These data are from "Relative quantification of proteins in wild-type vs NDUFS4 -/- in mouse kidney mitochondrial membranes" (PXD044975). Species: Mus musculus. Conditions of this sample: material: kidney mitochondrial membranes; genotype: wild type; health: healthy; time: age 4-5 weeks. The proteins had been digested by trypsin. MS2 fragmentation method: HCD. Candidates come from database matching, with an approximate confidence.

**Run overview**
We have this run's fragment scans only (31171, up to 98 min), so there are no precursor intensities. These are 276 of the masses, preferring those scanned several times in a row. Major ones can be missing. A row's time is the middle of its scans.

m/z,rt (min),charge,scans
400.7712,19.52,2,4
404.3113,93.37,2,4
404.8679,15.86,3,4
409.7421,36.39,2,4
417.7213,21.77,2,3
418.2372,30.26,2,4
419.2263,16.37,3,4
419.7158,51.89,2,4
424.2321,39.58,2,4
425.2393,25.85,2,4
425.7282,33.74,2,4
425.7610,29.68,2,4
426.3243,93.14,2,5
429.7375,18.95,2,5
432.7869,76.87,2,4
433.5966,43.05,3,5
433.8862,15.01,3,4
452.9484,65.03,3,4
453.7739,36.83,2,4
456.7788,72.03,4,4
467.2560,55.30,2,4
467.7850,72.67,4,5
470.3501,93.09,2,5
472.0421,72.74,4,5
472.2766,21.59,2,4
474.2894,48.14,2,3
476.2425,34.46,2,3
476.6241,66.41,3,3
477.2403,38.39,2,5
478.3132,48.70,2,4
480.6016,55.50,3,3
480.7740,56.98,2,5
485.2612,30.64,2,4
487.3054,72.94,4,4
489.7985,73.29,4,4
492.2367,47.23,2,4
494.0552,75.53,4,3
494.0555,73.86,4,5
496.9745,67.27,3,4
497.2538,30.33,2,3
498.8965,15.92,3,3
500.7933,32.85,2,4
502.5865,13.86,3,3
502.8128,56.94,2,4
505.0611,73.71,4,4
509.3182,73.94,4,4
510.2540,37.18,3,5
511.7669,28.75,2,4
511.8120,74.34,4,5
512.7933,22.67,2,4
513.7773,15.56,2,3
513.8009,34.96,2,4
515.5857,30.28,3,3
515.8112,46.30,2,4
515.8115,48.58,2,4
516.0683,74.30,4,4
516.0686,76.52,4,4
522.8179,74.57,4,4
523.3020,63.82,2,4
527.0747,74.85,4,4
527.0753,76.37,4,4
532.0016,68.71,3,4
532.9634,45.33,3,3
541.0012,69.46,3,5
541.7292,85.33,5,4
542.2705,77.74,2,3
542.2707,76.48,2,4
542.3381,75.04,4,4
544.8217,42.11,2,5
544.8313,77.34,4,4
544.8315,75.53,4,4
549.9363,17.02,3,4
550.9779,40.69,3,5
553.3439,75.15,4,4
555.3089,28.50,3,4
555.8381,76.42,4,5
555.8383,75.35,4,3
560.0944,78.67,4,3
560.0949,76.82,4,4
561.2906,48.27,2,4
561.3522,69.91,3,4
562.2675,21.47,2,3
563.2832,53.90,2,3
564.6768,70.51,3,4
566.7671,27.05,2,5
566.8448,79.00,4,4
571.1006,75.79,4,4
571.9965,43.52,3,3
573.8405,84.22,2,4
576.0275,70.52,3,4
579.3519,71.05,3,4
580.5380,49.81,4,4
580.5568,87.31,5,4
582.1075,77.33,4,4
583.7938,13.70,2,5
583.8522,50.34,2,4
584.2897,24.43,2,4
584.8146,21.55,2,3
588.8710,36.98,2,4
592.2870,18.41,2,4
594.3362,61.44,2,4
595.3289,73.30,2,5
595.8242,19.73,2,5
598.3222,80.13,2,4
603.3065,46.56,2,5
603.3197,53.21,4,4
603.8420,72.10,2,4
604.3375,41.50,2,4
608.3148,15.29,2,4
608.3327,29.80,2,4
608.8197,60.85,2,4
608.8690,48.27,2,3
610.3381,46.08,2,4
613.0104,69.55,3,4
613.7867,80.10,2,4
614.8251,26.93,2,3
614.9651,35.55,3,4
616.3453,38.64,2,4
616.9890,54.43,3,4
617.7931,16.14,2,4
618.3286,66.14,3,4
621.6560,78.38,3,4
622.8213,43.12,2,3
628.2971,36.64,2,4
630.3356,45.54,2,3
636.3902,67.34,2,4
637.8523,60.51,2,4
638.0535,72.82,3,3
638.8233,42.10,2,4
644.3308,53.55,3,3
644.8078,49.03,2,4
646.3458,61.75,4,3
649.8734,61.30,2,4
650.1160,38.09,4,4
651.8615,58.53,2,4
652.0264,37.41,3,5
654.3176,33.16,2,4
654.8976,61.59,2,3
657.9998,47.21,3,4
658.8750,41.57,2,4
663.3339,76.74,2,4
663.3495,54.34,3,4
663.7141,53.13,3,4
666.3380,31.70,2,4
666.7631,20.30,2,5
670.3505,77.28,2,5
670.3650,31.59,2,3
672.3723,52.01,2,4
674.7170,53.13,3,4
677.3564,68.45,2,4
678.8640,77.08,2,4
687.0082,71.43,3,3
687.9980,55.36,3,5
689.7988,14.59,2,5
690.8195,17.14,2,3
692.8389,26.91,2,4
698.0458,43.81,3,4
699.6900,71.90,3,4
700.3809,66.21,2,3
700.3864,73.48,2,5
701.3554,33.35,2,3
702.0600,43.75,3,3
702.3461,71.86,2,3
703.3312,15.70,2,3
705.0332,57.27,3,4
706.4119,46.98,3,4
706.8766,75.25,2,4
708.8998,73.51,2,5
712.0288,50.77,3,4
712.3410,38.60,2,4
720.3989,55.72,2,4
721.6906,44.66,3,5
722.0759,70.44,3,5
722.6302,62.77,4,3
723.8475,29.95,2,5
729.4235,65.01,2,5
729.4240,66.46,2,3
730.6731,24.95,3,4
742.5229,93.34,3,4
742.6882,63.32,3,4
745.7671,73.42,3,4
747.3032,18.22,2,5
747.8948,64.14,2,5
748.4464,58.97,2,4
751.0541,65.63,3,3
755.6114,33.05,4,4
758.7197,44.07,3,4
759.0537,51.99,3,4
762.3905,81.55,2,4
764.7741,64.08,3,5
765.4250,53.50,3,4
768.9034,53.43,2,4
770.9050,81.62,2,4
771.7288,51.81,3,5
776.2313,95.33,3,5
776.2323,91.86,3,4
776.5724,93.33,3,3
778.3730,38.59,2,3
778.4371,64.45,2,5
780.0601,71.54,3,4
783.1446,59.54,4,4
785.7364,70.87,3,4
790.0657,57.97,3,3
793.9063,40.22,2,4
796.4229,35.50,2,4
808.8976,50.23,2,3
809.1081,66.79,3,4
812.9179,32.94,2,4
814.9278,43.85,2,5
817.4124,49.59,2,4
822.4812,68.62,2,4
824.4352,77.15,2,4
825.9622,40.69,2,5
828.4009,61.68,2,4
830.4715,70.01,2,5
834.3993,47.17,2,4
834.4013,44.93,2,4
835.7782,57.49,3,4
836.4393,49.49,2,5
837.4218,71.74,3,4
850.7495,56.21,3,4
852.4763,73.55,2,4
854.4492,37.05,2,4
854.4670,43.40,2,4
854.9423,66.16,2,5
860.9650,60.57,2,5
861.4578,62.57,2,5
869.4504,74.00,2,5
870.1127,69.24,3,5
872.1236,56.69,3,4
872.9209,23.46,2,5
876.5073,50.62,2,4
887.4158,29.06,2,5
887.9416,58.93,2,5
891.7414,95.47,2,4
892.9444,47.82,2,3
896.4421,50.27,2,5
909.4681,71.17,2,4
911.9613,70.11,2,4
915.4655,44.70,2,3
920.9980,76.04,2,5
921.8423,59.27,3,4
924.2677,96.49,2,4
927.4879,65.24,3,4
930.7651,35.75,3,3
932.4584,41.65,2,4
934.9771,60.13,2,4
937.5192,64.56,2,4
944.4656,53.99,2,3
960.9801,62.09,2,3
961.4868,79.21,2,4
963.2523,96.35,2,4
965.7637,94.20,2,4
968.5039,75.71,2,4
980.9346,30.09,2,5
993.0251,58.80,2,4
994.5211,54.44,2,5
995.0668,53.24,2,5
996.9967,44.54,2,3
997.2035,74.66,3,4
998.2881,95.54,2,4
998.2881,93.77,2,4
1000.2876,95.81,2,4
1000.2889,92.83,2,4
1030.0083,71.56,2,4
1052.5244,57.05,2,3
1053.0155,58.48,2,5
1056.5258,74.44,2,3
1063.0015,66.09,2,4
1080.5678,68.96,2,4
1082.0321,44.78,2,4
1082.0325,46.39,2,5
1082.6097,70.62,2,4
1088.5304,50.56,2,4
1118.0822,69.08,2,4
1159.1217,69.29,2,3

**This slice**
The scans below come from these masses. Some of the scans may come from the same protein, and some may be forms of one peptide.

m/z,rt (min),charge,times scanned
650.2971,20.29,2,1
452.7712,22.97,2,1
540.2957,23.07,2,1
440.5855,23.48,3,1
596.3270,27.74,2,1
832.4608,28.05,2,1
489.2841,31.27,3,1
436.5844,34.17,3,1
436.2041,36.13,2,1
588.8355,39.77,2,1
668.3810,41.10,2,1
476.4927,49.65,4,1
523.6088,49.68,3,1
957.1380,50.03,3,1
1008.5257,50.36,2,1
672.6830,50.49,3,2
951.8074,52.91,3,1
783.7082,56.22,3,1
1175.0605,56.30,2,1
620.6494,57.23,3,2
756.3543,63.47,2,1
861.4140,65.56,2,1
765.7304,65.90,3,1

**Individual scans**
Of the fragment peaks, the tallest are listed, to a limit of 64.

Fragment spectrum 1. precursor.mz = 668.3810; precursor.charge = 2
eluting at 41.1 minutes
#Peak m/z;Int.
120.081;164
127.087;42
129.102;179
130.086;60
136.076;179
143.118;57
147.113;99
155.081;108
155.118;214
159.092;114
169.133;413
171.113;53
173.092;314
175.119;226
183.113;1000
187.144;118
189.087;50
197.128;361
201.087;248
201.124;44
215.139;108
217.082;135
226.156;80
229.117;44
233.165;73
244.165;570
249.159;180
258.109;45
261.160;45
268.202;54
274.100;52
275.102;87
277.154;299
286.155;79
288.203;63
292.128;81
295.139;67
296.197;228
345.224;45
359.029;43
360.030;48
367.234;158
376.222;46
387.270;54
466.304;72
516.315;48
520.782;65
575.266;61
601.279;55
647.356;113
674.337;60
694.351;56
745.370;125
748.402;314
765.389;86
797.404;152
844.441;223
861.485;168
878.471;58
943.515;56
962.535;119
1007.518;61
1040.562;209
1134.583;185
Ion assignments:
* 147.113 = y1 +K
* 244.165 = y2 +P
* 575.266 = y5 +ESD
* 674.337 = y6 +V
* 745.370 = y7 +A
* 844.441 = y8 +V
* 943.515 = y9 +V
* 1040.562 = y10 +P
* 520.782 = y10^2+
* 183.113 = b2 +(+26)-VG
* 296.197 = b3 +I
* 129.102 = y1-18
* 130.086 = y1-17
* 226.156 = y2-18
* 155.118 = a2
* 268.202 = a3
* 367.234 = internal-GIPV
* 466.304 = internal-PVVAV
Best hit: (+26)-VGIPVVAVESDPK
Est. probability: 80%
Other possibilities: anything else (prob. 20%)
Protein: Peroxisomal bifunctional enzyme (Ehhadh, Q9DBM2), if the peptide is right

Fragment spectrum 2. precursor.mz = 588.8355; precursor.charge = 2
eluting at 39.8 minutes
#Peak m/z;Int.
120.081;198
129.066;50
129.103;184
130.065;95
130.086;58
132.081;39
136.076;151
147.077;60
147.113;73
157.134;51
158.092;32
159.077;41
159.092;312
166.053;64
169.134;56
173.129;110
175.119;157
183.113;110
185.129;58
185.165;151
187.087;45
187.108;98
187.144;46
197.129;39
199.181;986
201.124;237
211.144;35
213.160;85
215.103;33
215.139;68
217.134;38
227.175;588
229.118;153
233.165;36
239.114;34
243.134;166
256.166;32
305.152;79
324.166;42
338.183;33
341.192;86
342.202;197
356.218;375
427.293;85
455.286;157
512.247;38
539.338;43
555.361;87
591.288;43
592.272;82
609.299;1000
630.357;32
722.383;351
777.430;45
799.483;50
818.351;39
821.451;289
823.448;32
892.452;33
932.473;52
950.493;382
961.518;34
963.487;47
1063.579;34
Ion assignments:
* 512.247 = y4
* 609.299 = y5 +P
* 305.152 = y5^2+
* 722.383 = y6 +I
* 821.451 = y7 +V
* 950.493 = y8 +E
* 1063.579 = y9 +L
* 227.175 = b2 +LL
* 356.218 = b3 +E
* 455.286 = b4 +V
* 591.288 = y5-18
* 592.272 = y5-17
* 199.181 = a2
* 427.293 = a4
* 185.165 = internal-VI-28
* 201.124 = internal-EV-28
* 211.144 = internal-IP
* 213.160 = internal-VI
* 215.139 = internal-LE-28
* 229.118 = internal-EV
* 243.134 = internal-LE
* 341.192 = internal-PSR
* 342.202 = internal-LEV
* 136.076 = Imm-Y
Best hit: LLEVIPSRYS
Est. probability: 99%
Other possibilities: none
Protein: Peroxisomal bifunctional enzyme (Ehhadh, Q9DBM2)

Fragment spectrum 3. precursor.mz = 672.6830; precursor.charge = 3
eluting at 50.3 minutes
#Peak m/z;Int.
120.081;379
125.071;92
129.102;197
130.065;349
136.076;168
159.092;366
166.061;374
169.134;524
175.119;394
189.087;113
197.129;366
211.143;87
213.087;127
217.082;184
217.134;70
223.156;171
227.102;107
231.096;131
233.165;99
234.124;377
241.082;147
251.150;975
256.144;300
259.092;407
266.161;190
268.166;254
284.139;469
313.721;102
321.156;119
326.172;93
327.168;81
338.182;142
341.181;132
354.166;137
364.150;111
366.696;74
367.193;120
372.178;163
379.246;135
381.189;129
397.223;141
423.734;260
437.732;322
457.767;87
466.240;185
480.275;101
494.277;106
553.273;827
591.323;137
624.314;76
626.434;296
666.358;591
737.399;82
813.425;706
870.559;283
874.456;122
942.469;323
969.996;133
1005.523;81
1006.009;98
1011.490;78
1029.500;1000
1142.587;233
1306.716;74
Ion assignments:
* 175.119 = y1 +R
* 338.182 = y2 +Y
* 466.240 = y3 +Q
* 553.273 = y4 +S
* 666.358 = y5 +L
* 813.425 = y6 +F
* 942.469 = y7 +E
* 1029.500 = y8 +S
* 1142.587 = y9 +L
* 251.150 = b2 +IH
* 379.246 = b3 +K
* 591.323 = b5 +PD
* 874.456 = b7 +PW
* 437.732 = b7^2+
* 494.277 = b8^2+ +L
* 321.156 = y2-17
* 1011.490 = y8-18
* 223.156 = a2
* 189.087 = internal-SE-28
* 213.087 = internal-PD
* 217.082 = internal-SE
* 256.144 = internal-PW-28
* 266.161 = internal-HK
* 284.139 = internal-PW
* 341.181 = internal-KPD
* 364.150 = internal-SEF
* 397.223 = internal-PWL
* 120.081 = Imm-F
* 136.076 = Imm-Y
* 159.092 = Imm-W
Best hit: IHKPDPWLSEFLSQYR
Est. probability: 99%
Other possibilities: none
Protein: Peroxisomal bifunctional enzyme (Ehhadh, Q9DBM2)
Probable second peptide in the scan: EEIIPVAPEYDKSGEYPFPLIKR/4 at m/z 673.36, with b2 259.092, b3 372.178, y5 626.434, y7 870.559, y11 1306.716

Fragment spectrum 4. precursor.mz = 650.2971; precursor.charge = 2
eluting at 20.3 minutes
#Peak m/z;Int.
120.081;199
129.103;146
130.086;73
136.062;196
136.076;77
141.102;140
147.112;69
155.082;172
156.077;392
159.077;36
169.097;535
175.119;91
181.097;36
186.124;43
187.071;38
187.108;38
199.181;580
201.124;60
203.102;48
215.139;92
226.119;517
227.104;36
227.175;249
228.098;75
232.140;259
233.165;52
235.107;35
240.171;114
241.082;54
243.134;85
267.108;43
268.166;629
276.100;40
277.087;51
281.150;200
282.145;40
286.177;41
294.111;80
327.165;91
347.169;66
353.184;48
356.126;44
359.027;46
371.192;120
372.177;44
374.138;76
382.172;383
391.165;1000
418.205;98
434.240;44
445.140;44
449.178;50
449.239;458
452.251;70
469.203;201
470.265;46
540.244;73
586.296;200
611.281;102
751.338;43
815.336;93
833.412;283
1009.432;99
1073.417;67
Ion assignments:
* 156.077 = y1 +H
* 382.172 = y3 +PE
* 469.203 = y4 +S
* 540.244 = y5 +A
* 611.281 = y6 +A
* 815.336 = y8 +GM(ox)
* 1073.417 = y10 +EE
* 227.175 = b2 +IL
* 267.108 = y2-18
* 751.338 = y8-64
* 199.181 = a2
* 276.100 = internal-GM(ox)A
* 327.165 = internal-AASP
* 372.177 = internal-LEE
Best hit: ILEEGM(ox)AASPEH
Est. probability: 99%
Other possibilities: none
Protein: Peroxisomal bifunctional enzyme (Ehhadh, Q9DBM2)

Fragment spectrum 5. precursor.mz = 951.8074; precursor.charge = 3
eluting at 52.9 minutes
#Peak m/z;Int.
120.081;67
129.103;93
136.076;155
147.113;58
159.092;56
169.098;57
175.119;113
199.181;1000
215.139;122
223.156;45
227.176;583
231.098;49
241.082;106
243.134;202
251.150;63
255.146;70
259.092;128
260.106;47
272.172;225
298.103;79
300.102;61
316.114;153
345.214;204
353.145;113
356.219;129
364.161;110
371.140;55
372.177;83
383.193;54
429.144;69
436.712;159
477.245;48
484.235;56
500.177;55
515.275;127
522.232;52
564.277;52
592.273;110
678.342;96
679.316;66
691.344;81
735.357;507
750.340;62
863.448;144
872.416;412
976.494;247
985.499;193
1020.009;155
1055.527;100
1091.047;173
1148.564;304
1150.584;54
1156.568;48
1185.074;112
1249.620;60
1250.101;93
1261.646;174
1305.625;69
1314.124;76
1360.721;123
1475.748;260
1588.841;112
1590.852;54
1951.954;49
Ion assignments:
* 175.119 = y1 +R
* 272.172 = y2 +P
* 515.275 = y4 +GW
* 678.342 = y5 +Y
* 735.357 = y6 +G
* 872.416 = y7 +H
* 436.712 = y7^2+
* 985.499 = y8 +L
* 1148.564 = y9 +Y
* 1261.646 = y10 +I
* 1360.721 = y11 +V
* 1475.748 = y12 +D
* 1588.841 = y13 +I
* 863.448 = y14^2+ +H
* 976.494 = y16^2+ +PE
* 1020.009 = y17^2+ +S
* 1055.527 = y18^2+ +A
* 1091.047 = y19^2+ +A
* 1156.568 = y20^2+ +M
* 1185.074 = y21^2+ +G
* 1314.124 = y23^2+ +EE
* 227.176 = b2 +IL
* 356.219 = b3 +E
* 255.146 = y2-17
* 199.181 = a2
* 215.139 = internal-LE-28
* 223.156 = internal-HI-28
* 231.098 = internal-EE-28
* 241.082 = internal-EE-18
* 243.134 = internal-LE
* 251.150 = internal-HI
* 259.092 = internal-EE
* 260.106 = internal-GMA
* 298.103 = internal-EEG-18
* 316.114 = internal-EEG
* 364.161 = internal-PEH
* 372.177 = internal-LEE
* 477.245 = internal-PEHI
* 592.273 = internal-PEHID
* 691.344 = internal-PEHIDV
* 136.076 = Imm-Y
* 159.092 = Imm-W
Best hit: ILEEGMAASPEHIDVIYLHGYGWPR
Est. probability: 99%
Other possibilities: none
Protein: Peroxisomal bifunctional enzyme (Ehhadh, Q9DBM2)

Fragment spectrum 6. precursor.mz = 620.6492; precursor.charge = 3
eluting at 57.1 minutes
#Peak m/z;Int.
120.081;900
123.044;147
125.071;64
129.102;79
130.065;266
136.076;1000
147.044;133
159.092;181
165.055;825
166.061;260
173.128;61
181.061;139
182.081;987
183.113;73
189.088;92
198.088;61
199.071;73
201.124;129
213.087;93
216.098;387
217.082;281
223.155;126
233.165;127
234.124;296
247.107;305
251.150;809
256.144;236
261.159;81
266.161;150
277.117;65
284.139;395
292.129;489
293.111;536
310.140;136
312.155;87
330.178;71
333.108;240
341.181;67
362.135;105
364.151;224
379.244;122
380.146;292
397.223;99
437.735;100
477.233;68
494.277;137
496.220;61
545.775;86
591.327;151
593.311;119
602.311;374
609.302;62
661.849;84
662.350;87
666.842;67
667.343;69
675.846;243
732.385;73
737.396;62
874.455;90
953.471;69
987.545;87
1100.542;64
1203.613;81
Relative to scan 3, this peptide measures about 156.10 Da lighter. The peaks in common include that scan's b2, b3, b5, b7, b7^2+ and b8^2+. Moved by the same mass: scan 3's y2 to 182.081 (y1 here), y3 to 310.140 (y2 here).
Ion assignments:
* 182.081 = y1 +Y
* 310.140 = y2 +Q
* 251.150 = b2 +IH
* 379.244 = b3 +K
* 591.327 = b5 +PD
* 874.455 = b7 +PW
* 437.735 = b7^2+
* 987.545 = b8 +L
* 494.277 = b8^2+
* 1203.613 = b10 +SE
* 602.311 = b10^2+
* 675.846 = b11^2+ +F
* 732.385 = b12^2+ +L
* 292.129 = y2-18
* 293.111 = y2-17
* 380.146 = y3-17
* 593.311 = b10-18^2+
* 666.842 = b11-18^2+
* 667.343 = b11-17^2+
* 223.155 = a2
* 173.128 = internal-LS-28
* 183.113 = internal-LS-18
* 189.088 = internal-SE-28
* 198.088 = internal-SQ-18
* 199.071 = internal-SE-18
* 201.124 = internal-LS
* 213.087 = internal-PD
* 216.098 = internal-SQ
* 217.082 = internal-SE
* 233.165 = internal-FL-28
* 256.144 = internal-PW-28
* 261.159 = internal-FL
* 266.161 = internal-HK
* 277.117 = internal-EF
* 284.139 = internal-PW
* 341.181 = internal-KPD
* 364.151 = internal-SEF
* 397.223 = internal-PWL
* 477.233 = internal-LSEF
* 496.220 = internal-PDPW
* 609.302 = internal-PDPWL
* 120.081 = Imm-F
* 136.076 = Imm-Y
* 159.092 = Imm-W
Best hit: IHKPDPWLSEFLSQY
Est. probability: 99%
Other possibilities: none
Protein: Peroxisomal bifunctional enzyme (Ehhadh, Q9DBM2)

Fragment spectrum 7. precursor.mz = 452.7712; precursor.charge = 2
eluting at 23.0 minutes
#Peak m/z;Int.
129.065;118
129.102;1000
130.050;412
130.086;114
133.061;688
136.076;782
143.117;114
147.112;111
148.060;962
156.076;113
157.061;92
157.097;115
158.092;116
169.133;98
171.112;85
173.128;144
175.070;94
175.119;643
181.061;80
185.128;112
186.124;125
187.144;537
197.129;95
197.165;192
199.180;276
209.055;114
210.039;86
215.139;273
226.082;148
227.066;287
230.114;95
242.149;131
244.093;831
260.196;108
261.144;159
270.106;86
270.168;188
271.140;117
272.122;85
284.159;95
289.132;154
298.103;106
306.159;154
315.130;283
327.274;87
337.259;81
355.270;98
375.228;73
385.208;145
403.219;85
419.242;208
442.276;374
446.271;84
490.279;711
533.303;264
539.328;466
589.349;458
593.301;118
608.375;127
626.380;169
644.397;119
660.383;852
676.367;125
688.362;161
Ion assignments: none made
Best hit: unidentified

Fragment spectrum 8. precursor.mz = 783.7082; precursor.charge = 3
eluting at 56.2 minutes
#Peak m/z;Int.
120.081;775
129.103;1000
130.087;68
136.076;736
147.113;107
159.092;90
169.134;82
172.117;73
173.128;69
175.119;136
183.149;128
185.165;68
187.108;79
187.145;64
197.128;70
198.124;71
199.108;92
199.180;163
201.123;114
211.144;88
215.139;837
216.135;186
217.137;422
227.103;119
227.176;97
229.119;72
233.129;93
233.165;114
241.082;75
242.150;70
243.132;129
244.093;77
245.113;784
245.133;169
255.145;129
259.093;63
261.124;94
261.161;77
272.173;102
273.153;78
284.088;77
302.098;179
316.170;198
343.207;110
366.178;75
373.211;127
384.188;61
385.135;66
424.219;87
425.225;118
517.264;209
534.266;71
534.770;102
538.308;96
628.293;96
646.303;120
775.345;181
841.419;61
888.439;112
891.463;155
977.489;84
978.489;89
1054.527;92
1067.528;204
Ion assignments:
* 245.113 = y2 +PE
* 373.211 = y3 +K
* 187.108 = y3^2+
* 517.264 = y5 +GS
* 646.303 = y6 +E
* 775.345 = y7 +E
* 888.439 = y8 +I
* 245.133 = b2 +ML
* 316.170 = b3 +A
* 227.103 = y2-18
* 628.293 = y6-18
* 217.137 = a2
* 120.081 = Imm-F
* 136.076 = Imm-Y
Best hit: MLAPYYNQGYFLIEEGSKPE
Est. probability: 90%
Other possibilities: none
Protein: Peroxisomal bifunctional enzyme (Ehhadh, Q9DBM2)

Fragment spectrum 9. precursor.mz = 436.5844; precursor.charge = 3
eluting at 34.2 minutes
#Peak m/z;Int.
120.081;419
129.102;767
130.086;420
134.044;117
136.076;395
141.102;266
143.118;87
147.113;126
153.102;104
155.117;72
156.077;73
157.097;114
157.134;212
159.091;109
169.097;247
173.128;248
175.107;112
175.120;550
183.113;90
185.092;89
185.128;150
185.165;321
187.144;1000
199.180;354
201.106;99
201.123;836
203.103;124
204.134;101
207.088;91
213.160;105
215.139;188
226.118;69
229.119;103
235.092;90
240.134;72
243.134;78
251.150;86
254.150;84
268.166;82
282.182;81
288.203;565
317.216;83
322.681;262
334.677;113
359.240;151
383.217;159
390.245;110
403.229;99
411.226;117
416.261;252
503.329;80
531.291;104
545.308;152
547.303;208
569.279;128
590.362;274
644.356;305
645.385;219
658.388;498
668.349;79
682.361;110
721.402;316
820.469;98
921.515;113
Ion assignments:
* 175.120 = y1 +R
* 390.245 = y3 +SK
* 503.329 = y4 +L
* 590.362 = y5 +S
* 721.402 = y6 +M
* 820.469 = y7 +V
* 921.515 = y8 +T
* 203.103 = b2 +TT
* 185.092 = b2-18
* 175.107 = a2
Best hit: TTIATVMSLSKR
Est. probability: 90%
Other possibilities: none
Protein: Peroxisomal bifunctional enzyme (Ehhadh, Q9DBM2)

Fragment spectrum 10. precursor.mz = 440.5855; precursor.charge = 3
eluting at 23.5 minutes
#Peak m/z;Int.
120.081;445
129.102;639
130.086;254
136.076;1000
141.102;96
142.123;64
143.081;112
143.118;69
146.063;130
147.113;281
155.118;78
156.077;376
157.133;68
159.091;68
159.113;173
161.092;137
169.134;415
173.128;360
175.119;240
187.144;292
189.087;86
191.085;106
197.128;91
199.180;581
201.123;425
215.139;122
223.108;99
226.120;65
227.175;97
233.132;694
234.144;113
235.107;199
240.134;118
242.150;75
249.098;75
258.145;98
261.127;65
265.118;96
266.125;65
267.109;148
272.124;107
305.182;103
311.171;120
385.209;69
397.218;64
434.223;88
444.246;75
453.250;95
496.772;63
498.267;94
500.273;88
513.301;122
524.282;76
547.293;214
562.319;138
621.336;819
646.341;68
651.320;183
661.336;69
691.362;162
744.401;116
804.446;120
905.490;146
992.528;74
Ion assignments:
* 147.113 = y1 +K
* 234.144 = y2 +S
* 305.182 = y3 +A
* 434.223 = y4 +E
* 562.319 = y5 +K
* 691.362 = y6 +E
* 804.446 = y7 +L
* 905.490 = y8 +T
* 453.250 = y8^2+
* 992.528 = y9 +S
* 496.772 = y9^2+
* 547.293 = y10^2+ +T
* 227.175 = b2 +II
* 129.102 = y1-18
* 130.086 = y1-17
* 444.246 = y8-18^2+
* 199.180 = a2
* 500.273 = internal-LEKE
Best hit: IITSTLEKEASK
Est. probability: 99%
Other possibilities: none
Protein: Peroxisomal bifunctional enzyme (Ehhadh, Q9DBM2)

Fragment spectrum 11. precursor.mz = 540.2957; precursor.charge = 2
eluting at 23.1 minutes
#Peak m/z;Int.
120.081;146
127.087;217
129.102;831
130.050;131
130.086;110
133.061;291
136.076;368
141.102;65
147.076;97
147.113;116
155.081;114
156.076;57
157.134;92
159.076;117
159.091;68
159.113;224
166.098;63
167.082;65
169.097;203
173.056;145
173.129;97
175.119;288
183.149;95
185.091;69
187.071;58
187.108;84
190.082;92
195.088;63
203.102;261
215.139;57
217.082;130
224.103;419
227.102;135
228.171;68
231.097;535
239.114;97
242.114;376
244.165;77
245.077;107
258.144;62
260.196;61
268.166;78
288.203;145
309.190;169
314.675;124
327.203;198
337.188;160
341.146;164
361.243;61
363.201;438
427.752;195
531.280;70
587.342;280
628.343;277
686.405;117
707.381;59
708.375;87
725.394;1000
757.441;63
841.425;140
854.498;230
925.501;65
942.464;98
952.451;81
Ion assignments:
* 175.119 = y1 +R
* 628.343 = y6
* 314.675 = y6^2+
* 725.394 = y7 +P
* 363.201 = y7^2+
* 155.081 = b2 +GP
* 242.114 = b3 +S
* 224.103 = b3-18
* 337.188 = b4-18
* 127.087 = a2
Best hit: GPSLPPGTPTR
Est. probability: 99%
Other possibilities: none
Protein: Peroxisomal bifunctional enzyme (Ehhadh, Q9DBM2)

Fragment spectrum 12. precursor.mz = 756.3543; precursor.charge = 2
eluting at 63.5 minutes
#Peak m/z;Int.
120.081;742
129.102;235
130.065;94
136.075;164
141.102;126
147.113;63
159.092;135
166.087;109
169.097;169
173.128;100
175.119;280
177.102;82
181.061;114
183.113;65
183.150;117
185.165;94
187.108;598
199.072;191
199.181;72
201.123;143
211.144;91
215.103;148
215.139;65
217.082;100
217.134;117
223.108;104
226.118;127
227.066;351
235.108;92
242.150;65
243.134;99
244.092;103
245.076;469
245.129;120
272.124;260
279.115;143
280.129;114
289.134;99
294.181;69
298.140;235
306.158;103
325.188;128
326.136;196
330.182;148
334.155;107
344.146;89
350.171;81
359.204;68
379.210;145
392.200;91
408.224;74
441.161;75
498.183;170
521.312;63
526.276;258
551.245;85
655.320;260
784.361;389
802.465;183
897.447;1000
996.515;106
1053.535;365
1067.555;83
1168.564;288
Ion assignments:
* 175.119 = y1 +R
* 379.210 = y3 +GF
* 526.276 = y4 +F
* 655.320 = y5 +E
* 784.361 = y6 +E
* 897.447 = y7 +L
* 996.515 = y8 +V
* 1053.535 = y9 +G
* 1168.564 = y10 +D
* 245.076 = b2 +ED
* 344.146 = b3 +V
* 227.066 = b2-18
* 326.136 = b3-18
* 441.161 = b4-18
* 498.183 = b5-18
* 217.082 = a2
* 187.108 = internal-DV-28
* 215.103 = internal-DV
* 215.139 = internal-LE-28
* 243.134 = internal-LE
* 272.124 = internal-VDG
* 120.081 = Imm-F
Best hit: EDVDGVLEEFGFR
Est. probability: 99%
Other possibilities: none
Protein: Peroxisomal bifunctional enzyme (Ehhadh, Q9DBM2)

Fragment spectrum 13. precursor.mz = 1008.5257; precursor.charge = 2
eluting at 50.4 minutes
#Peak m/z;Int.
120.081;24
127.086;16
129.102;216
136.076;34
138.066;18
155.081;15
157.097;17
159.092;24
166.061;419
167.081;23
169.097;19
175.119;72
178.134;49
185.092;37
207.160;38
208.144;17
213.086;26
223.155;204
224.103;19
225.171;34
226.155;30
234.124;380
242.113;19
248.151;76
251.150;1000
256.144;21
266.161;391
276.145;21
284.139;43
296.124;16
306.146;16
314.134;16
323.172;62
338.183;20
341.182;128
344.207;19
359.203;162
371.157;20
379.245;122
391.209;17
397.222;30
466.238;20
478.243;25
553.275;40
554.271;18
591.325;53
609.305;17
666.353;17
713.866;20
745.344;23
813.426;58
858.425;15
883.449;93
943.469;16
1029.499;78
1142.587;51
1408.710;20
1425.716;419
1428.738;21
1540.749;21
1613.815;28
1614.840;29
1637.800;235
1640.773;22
The same neutral mass as scan 3, at another charge and at about the same time. Shared peaks include that scan's y1, y2, y3, y4, y5, y6, y8 and y9.
Ion assignments:
* 175.119 = y1 +R
* 338.183 = y2 +Y
* 466.238 = y3 +Q
* 553.275 = y4 +S
* 666.353 = y5 +L
* 813.426 = y6 +F
* 1029.499 = y8 +SE
* 1142.587 = y9 +L
* 1425.716 = y11 +PW
* 1540.749 = y12 +D
* 1637.800 = y13 +P
* 883.449 = y14^2+ +K
* 251.150 = b2 +IH
* 379.245 = b3 +K
* 591.325 = b5 +PD
* 943.469 = y15-17^2+
* 223.155 = a2
* 185.092 = internal-PD-28
* 213.086 = internal-PD
* 226.155 = internal-KP
* 256.144 = internal-PW-28
* 266.161 = internal-HK
* 284.139 = internal-PW
* 341.182 = internal-KPD
* 397.222 = internal-PWL
* 478.243 = internal-HKPD
* 609.305 = internal-PDPWL
* 120.081 = Imm-F
* 136.076 = Imm-Y
* 159.092 = Imm-W
Best hit: IHKPDPWLSEFLSQYR
Est. probability: 99%
Other possibilities: none
Protein: Peroxisomal bifunctional enzyme (Ehhadh, Q9DBM2)

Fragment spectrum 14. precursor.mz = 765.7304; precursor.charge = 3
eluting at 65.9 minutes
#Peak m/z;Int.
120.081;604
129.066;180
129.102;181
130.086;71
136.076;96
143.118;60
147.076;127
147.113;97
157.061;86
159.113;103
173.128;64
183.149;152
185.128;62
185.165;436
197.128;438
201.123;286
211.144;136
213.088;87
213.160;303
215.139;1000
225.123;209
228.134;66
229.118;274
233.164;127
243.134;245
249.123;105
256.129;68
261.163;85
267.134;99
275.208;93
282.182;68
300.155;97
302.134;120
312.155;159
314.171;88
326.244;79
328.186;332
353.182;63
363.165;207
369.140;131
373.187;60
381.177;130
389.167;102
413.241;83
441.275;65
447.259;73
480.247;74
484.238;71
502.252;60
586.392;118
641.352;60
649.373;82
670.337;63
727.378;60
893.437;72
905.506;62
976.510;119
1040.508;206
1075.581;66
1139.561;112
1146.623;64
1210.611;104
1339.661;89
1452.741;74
Ion assignments:
* 147.113 = y1 +K
* 275.208 = y2 +K
* 649.373 = y5 +M(ox)NL
* 893.437 = y7 +ED
* 1040.508 = y8 +F
* 1210.611 = y10 +AV
* 1339.661 = y11 +E
* 670.337 = y11^2+
* 1452.741 = y12 +I
* 243.134 = b2 +EL
* 129.102 = y1-18
* 130.086 = y1-17
* 976.510 = y8-64
* 1075.581 = y9-64
* 1146.623 = y10-64
* 225.123 = b2-18
* 312.155 = b3-18
* 215.139 = a2
* 300.155 = internal-EAV
* 302.134 = internal-SVD
* 314.171 = internal-IEA
* 326.244 = internal-LVI
* 328.186 = internal-VDL
* 389.167 = internal-SSVD
* 413.241 = internal-VIEA
* 120.081 = Imm-F
Best hit: ELSSVDLVIEAVFEDM(ox)NLKK
Est. probability: 99%
Other possibilities: none
Protein: Peroxisomal bifunctional enzyme (Ehhadh, Q9DBM2)

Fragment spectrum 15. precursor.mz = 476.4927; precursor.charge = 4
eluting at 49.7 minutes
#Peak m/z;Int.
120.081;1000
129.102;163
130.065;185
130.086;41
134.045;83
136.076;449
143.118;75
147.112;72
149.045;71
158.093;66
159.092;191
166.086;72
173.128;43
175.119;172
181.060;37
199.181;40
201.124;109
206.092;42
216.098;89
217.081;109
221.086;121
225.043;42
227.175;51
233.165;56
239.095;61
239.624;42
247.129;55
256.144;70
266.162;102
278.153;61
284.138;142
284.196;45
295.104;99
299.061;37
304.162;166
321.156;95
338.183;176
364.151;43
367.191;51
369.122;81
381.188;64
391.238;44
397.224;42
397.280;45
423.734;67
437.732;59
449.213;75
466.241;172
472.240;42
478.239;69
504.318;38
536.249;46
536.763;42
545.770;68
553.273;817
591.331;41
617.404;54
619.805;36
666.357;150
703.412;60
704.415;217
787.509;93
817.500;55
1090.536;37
Against scan 3, this peptide measures about 113.09 Da lighter. Recurring here: scan 3's y1, y2, y3, y4 and y5. Shifted by that mass, divided by the ion's charge: scan 3's b3 to 266.162 (b2 here), b5 to 478.239 (b4 here), b7^2+ to 381.188 (b6^2+ here), b8^2+ to 437.732 (b7^2+ here).
Ion assignments:
* 175.119 = y1 +R
* 338.183 = y2 +Y
* 466.241 = y3 +Q
* 553.273 = y4 +S
* 666.357 = y5 +L
* 266.162 = b2 +HK
* 478.239 = b4 +PD
* 239.624 = b4^2+
* 381.188 = b6^2+ +PW
* 437.732 = b7^2+ +L
* 1090.536 = b9 +SE
* 545.770 = b9^2+
* 158.093 = y1-17
* 321.156 = y2-17
* 449.213 = y3-17
* 536.249 = y4-17
* 536.763 = b9-18^2+
* 472.240 = parent-17^4+
* 173.128 = internal-LS-28
* 201.124 = internal-LS
* 216.098 = internal-SQ
* 217.081 = internal-SE
* 256.144 = internal-PW-28
* 284.138 = internal-PW
* 364.151 = internal-SEF
* 397.224 = internal-PWL
* 120.081 = Imm-F
* 136.076 = Imm-Y
* 159.092 = Imm-W
Best hit: HKPDPWLSEFLSQYR
Est. probability: 99%
Other possibilities: none
Protein: Peroxisomal bifunctional enzyme (Ehhadh, Q9DBM2)

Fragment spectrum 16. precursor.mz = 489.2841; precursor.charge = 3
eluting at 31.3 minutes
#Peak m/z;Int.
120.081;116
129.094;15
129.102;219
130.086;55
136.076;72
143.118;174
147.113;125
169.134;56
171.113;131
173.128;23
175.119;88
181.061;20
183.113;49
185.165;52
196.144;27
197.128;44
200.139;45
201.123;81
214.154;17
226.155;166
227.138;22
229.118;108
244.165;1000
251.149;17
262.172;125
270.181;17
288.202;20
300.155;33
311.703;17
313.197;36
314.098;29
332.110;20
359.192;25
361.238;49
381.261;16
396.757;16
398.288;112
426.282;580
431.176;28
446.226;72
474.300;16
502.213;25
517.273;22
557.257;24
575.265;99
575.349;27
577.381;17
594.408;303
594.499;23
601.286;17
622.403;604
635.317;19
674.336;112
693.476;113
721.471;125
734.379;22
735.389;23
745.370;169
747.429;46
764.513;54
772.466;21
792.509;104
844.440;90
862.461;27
Ion assignments:
* 147.113 = y1 +K
* 244.165 = y2 +P
* 359.192 = y3 +D
* 446.226 = y4 +S
* 575.265 = y5 +E
* 674.336 = y6 +V
* 745.370 = y7 +A
* 844.440 = y8 +V
* 313.197 = b3 +RVG
* 426.282 = b4 +I
* 262.172 = b5^2+ +P
* 622.403 = b6 +V
* 311.703 = b6^2+
* 721.471 = b7 +V
* 361.238 = b7^2+
* 792.509 = b8 +A
* 396.757 = b8^2+
* 129.102 = y1-18
* 130.086 = y1-17
* 226.155 = y2-18
* 227.138 = y2-17
* 557.257 = y5-18
* 120.081 = b2-17^2+
* 398.288 = a4
* 594.408 = a6
* 693.476 = a7
* 764.513 = a8
* 143.118 = internal-GI-28
* 169.134 = internal-PV-28
* 171.113 = internal-GI
* 197.128 = internal-PV
* 201.123 = internal-VE-28
* 229.118 = internal-VE
* 270.181 = internal-VGI
* 300.155 = internal-AVE
* 314.098 = internal-ESD-18
* 332.110 = internal-ESD
* 431.176 = internal-VESD
Best hit: RVGIPVVAVESDPK
Est. probability: 99%
Other possibilities: none
Protein: Peroxisomal bifunctional enzyme (Ehhadh, Q9DBM2)

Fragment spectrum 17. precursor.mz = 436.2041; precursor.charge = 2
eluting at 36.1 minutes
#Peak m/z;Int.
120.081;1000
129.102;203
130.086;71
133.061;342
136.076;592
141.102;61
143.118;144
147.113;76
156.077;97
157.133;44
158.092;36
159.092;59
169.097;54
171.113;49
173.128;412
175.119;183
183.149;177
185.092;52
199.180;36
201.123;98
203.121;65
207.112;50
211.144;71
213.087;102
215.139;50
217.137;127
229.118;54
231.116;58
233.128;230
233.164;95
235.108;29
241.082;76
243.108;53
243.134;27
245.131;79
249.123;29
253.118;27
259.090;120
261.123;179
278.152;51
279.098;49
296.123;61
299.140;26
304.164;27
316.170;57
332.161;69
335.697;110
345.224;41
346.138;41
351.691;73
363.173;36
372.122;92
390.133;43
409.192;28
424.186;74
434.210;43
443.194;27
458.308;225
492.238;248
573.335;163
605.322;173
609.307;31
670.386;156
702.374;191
Ion assignments: none made
Best hit: no reliable match

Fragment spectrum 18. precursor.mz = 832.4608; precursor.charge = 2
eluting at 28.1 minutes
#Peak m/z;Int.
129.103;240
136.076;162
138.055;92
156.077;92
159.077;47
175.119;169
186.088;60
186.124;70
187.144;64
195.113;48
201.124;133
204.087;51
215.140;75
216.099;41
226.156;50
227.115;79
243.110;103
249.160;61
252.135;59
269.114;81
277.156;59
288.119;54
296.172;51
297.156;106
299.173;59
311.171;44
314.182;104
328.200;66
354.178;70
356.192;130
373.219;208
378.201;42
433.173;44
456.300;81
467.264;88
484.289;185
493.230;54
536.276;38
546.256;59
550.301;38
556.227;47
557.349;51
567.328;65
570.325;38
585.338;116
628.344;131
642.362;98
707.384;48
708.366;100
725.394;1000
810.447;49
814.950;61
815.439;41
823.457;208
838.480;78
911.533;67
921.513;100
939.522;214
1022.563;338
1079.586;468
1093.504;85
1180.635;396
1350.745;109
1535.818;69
Relative to scan 11, this peptide measures about 584.33 Da heavier. The peaks in common include scan 11's y1, y6 and y7.
Ion assignments:
* 175.119 = y1 +R
* 373.219 = y3 +PT
* 628.344 = y6 +PGT
* 725.394 = y7 +P
* 838.480 = y8 +L
* 1022.563 = y10 +PS
* 1079.586 = y11 +G
* 1180.635 = y12 +T
* 1350.745 = y14 +GL
* 1535.818 = y16 +GQ
* 186.124 = b2 +KG
* 314.182 = b3 +Q
* 484.289 = b5 +GL
* 585.338 = b6 +T
* 642.362 = b7 +G
* 939.522 = b10 +PSL
* 356.192 = y3-17
* 707.384 = y7-18
* 708.366 = y7-17
* 296.172 = b3-18
* 297.156 = b3-17
* 354.178 = b4-17
* 467.264 = b5-17
* 921.513 = b10-18
* 911.533 = a10
* 823.457 = parent-18^2+
* 159.077 = internal-TG
* 186.088 = internal-GQ
* 187.144 = internal-LT-28
* 195.113 = internal-PP
* 201.124 = internal-SL
* 215.140 = internal-LT
* 243.110 = internal-GQG
* 252.135 = internal-PPG
* 299.173 = internal-QGL
Best hit: KGQGLTGPSLPPGTPTR
Est. probability: 99%
Other possibilities: none
Protein: Peroxisomal bifunctional enzyme (Ehhadh, Q9DBM2)

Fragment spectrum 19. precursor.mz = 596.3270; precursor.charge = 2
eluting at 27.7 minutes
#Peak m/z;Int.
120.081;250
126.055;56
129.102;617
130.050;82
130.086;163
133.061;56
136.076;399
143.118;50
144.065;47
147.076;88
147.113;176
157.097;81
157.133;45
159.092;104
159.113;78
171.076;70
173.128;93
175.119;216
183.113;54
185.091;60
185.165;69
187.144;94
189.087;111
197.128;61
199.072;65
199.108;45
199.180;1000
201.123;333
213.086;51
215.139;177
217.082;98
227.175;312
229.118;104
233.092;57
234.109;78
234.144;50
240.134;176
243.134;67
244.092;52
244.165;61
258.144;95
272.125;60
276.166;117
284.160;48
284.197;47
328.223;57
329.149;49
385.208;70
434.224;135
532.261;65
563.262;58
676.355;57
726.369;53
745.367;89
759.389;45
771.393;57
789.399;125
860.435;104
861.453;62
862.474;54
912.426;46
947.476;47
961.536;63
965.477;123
Compared with scan 10, this peptide measures about 128.10 Da lighter. The peaks in common include scan 10's b2. Shifted by that mass: that scan's y5 to 434.224 (y4 here), y6 to 563.262 (y5 here), y7 to 676.355 (y6 here).
Ion assignments:
* 434.224 = y4
* 563.262 = y5 +E
* 676.355 = y6 +L
* 965.477 = y9 +TST
* 227.175 = b2 +II
* 328.223 = b3 +T
* 759.389 = y7-18
* 947.476 = y9-18
* 199.180 = a2
Best hit: IITSTLEKEAS
Est. probability: 85%
Other possibilities: anything else (prob. 15%)
Protein: Peroxisomal bifunctional enzyme (Ehhadh, Q9DBM2)

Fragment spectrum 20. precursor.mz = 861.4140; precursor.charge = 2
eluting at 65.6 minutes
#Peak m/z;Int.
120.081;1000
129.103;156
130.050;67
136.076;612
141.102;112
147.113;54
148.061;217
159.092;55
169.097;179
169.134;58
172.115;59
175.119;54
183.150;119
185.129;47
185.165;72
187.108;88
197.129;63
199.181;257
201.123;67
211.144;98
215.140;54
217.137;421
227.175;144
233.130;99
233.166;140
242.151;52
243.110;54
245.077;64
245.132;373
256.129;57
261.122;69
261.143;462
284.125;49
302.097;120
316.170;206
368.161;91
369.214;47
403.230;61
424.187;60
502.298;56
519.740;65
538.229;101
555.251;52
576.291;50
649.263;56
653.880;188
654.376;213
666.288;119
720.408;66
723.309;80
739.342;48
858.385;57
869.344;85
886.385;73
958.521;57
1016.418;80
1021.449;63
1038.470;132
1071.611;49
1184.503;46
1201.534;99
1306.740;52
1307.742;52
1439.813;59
Against scan 8, the neutral mass is about 627.29 Da lighter. The peaks in common include scan 8's b2 and b3. Shifted by that mass: scan 8's y7 to 148.061 (y1 here), y8 to 261.143 (y2 here).
Ion assignments:
* 148.061 = y1 +E
* 261.143 = y2 +I
* 245.132 = b2 +ML
* 316.170 = b3 +A
* 576.291 = b5 +PY
* 739.342 = b6 +Y
* 1038.470 = b9 +NQG
* 1201.534 = b10 +Y
* 130.050 = y1-18
* 1021.449 = b9-17
* 1184.503 = b10-17
* 217.137 = a2
* 141.102 = internal-AP-28
* 169.097 = internal-AP
* 185.129 = internal-LA
* 199.181 = internal-LI-28
* 227.175 = internal-LI
* 233.130 = internal-PY-28
* 243.110 = internal-NQ
* 261.122 = internal-PY
* 368.161 = internal-GYF
* 424.187 = internal-PYY
* 538.229 = internal-PYYN
* 666.288 = internal-PYYNQ
* 723.309 = internal-PYYNQG
* 120.081 = Imm-F
* 136.076 = Imm-Y
Best hit: MLAPYYNQGYFLIE
Est. probability: 99%
Other possibilities: none
Protein: Peroxisomal bifunctional enzyme (Ehhadh, Q9DBM2)

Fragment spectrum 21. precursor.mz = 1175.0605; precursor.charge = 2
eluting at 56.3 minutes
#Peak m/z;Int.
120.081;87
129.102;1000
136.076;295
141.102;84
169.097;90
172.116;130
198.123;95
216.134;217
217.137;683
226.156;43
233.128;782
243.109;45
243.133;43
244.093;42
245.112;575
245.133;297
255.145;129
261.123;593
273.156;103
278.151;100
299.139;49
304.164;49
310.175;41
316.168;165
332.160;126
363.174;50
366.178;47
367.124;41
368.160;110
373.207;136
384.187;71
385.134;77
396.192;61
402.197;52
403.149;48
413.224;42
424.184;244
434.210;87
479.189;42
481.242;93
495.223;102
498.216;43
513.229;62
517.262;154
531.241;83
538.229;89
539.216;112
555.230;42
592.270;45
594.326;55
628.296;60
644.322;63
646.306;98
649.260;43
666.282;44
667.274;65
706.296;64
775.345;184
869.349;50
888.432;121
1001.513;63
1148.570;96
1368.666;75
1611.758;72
The same neutral mass as scan 8, in a different charge state and at about the same time. Shared peaks include scan 8's b2, b3, y2, y3, y5, y6, y7 and y8.
Ion assignments:
* 245.112 = y2 +PE
* 373.207 = y3 +K
* 517.262 = y5 +GS
* 646.306 = y6 +E
* 775.345 = y7 +E
* 888.432 = y8 +I
* 1001.513 = y9 +L
* 1148.570 = y10 +F
* 1368.666 = y12 +GY
* 245.133 = b2 +ML
* 316.168 = b3 +A
* 413.224 = b4 +P
* 628.296 = y6-18
* 217.137 = a2
* 255.145 = internal-GSK-18
* 273.156 = internal-GSK
* 332.160 = internal-APY
* 368.160 = internal-GYF
* 402.197 = internal-EGSK
* 403.149 = internal-EEGS
* 424.184 = internal-PYY
* 481.242 = internal-GYFL
* 495.223 = internal-APYY
* 538.229 = internal-PYYN
* 120.081 = Imm-F
* 136.076 = Imm-Y
Best hit: MLAPYYNQGYFLIEEGSKPE
Est. probability: 99%
Other possibilities: none
Protein: Peroxisomal bifunctional enzyme (Ehhadh, Q9DBM2)

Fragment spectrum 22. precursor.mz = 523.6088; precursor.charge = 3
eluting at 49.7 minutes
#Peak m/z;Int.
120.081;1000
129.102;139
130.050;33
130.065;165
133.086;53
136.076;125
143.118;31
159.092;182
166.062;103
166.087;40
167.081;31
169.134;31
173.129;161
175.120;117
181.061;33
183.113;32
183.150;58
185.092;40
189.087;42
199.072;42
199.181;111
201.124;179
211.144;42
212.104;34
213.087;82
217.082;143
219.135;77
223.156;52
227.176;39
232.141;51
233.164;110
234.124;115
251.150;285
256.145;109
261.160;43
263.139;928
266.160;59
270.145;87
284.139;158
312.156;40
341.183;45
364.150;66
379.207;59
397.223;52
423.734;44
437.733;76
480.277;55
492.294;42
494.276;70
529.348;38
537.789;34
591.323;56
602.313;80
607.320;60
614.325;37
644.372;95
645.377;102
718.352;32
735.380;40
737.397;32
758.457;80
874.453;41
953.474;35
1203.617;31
Against scan 6, the neutral mass is about 291.12 Da lighter. The peaks in common include that scan's b2, b5, b7, b7^2+, b8^2+, b10 and b10^2+.
Ion assignments:
* 219.135 = y2 +LS
* 251.150 = b2 +IH
* 591.323 = b5 +KPD
* 874.453 = b7 +PW
* 437.733 = b7^2+
* 494.276 = b8^2+ +L
* 537.789 = b9^2+ +S
* 1203.617 = b10 +E
* 602.313 = b10^2+
* 201.124 = y2-18
* 223.156 = a2
* 341.183 = internal-KPD
* 364.150 = internal-SEF
* 397.223 = internal-PWL
* 120.081 = Imm-F
* 159.092 = Imm-W
Best hit: IHKPDPWLSEFLS
Est. probability: 99%
Other possibilities: none
Protein: Peroxisomal bifunctional enzyme (Ehhadh, Q9DBM2)

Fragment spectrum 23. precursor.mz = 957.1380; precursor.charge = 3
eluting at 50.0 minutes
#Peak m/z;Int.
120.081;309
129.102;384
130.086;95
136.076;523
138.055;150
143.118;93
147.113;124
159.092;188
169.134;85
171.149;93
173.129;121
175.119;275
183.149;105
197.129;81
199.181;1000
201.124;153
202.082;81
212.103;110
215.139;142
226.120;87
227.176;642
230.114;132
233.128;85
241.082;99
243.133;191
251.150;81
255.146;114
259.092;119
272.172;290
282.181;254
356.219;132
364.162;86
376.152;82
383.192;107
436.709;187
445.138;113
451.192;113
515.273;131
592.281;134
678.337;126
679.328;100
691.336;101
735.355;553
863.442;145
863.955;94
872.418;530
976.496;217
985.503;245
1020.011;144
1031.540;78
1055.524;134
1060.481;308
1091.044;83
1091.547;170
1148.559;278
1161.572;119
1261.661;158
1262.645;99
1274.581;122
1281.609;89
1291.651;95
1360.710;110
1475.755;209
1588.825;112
Compared with scan 5, this peptide measures about 15.99 Da heavier. The peaks in common include scan 5's y11, y12, y13, y14^2+, y16^2+, y17^2+, y18^2+ and y19^2+.
Ion assignments:
* 175.119 = y1 +R
* 272.172 = y2 +P
* 515.273 = y4 +GW
* 678.337 = y5 +Y
* 735.355 = y6 +G
* 872.418 = y7 +H
* 436.709 = y7^2+
* 985.503 = y8 +L
* 1148.559 = y9 +Y
* 1261.661 = y10 +I
* 1360.710 = y11 +V
* 1475.755 = y12 +D
* 1588.825 = y13 +I
* 863.442 = y14^2+ +H
* 976.496 = y16^2+ +PE
* 1020.011 = y17^2+ +S
* 1055.524 = y18^2+ +A
* 1091.044 = y19^2+ +A
* 227.176 = b2 +IL
* 356.219 = b3 +E
* 255.146 = y2-17
* 199.181 = a2
* 212.103 = internal-AAS-18
* 215.139 = internal-LE-28
* 230.114 = internal-AAS
* 241.082 = internal-EE-18
* 243.133 = internal-LE
* 251.150 = internal-HI
* 259.092 = internal-EE
* 364.162 = internal-PEH
* 451.192 = internal-SPEH
* 136.076 = Imm-Y
* 159.092 = Imm-W
* 1091.547 = y19^2+ M+1
Best hit: ILEEGM(ox)AASPEHIDVIYLHGYGWPR
Est. probability: 99%
Other possibilities: none
Protein: Peroxisomal bifunctional enzyme (Ehhadh, Q9DBM2)

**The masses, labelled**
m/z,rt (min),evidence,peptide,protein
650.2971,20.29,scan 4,ILEEGM(ox)AASPEH,Ehhadh
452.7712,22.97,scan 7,unassigned,-
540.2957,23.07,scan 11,GPSLPPGTPTR,Ehhadh
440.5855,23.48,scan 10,IITSTLEKEASK,Ehhadh
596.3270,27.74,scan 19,IITSTLEKEAS,Ehhadh
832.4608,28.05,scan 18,KGQGLTGPSLPPGTPTR,Ehhadh
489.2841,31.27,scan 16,RVGIPVVAVESDPK,Ehhadh
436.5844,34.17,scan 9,TTIATVMSLSKR,Ehhadh
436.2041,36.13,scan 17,unassigned,-
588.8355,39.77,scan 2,LLEVIPSRYS,Ehhadh
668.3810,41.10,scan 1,(+26)-VGIPVVAVESDPK (uncertain),"Ehhadh, if the peptide is right"
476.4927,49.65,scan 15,HKPDPWLSEFLSQYR,Ehhadh
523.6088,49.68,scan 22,IHKPDPWLSEFLS,Ehhadh
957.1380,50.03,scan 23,ILEEGM(ox)AASPEHIDVIYLHGYGWPR,Ehhadh
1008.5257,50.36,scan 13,IHKPDPWLSEFLSQYR,Ehhadh
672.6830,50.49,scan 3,IHKPDPWLSEFLSQYR,Ehhadh
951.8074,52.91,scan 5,ILEEGMAASPEHIDVIYLHGYGWPR,Ehhadh
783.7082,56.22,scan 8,MLAPYYNQGYFLIEEGSKPE,Ehhadh
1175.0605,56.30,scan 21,MLAPYYNQGYFLIEEGSKPE,Ehhadh
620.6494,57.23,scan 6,IHKPDPWLSEFLSQY,Ehhadh
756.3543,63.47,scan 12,EDVDGVLEEFGFR,Ehhadh
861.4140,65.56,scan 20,MLAPYYNQGYFLIE,Ehhadh
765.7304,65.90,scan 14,ELSSVDLVIEAVFEDM(ox)NLKK,Ehhadh

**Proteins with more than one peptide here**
- Scans 2, 3, 4, 5, 6, 8, 9, 10, 11, 12, 13, 14, 15, 16, 18, 19, 20, 21, 22 and 23: 17 peptides of Peroxisomal bifunctional enzyme (Ehhadh, Q9DBM2). These scans cover residues 316-329, 337-348, 366-385, 437-446, 449-460, 479-510, 530-546, 584-599 and 629-653 of its 718 residues. Scan 1 may belong here too.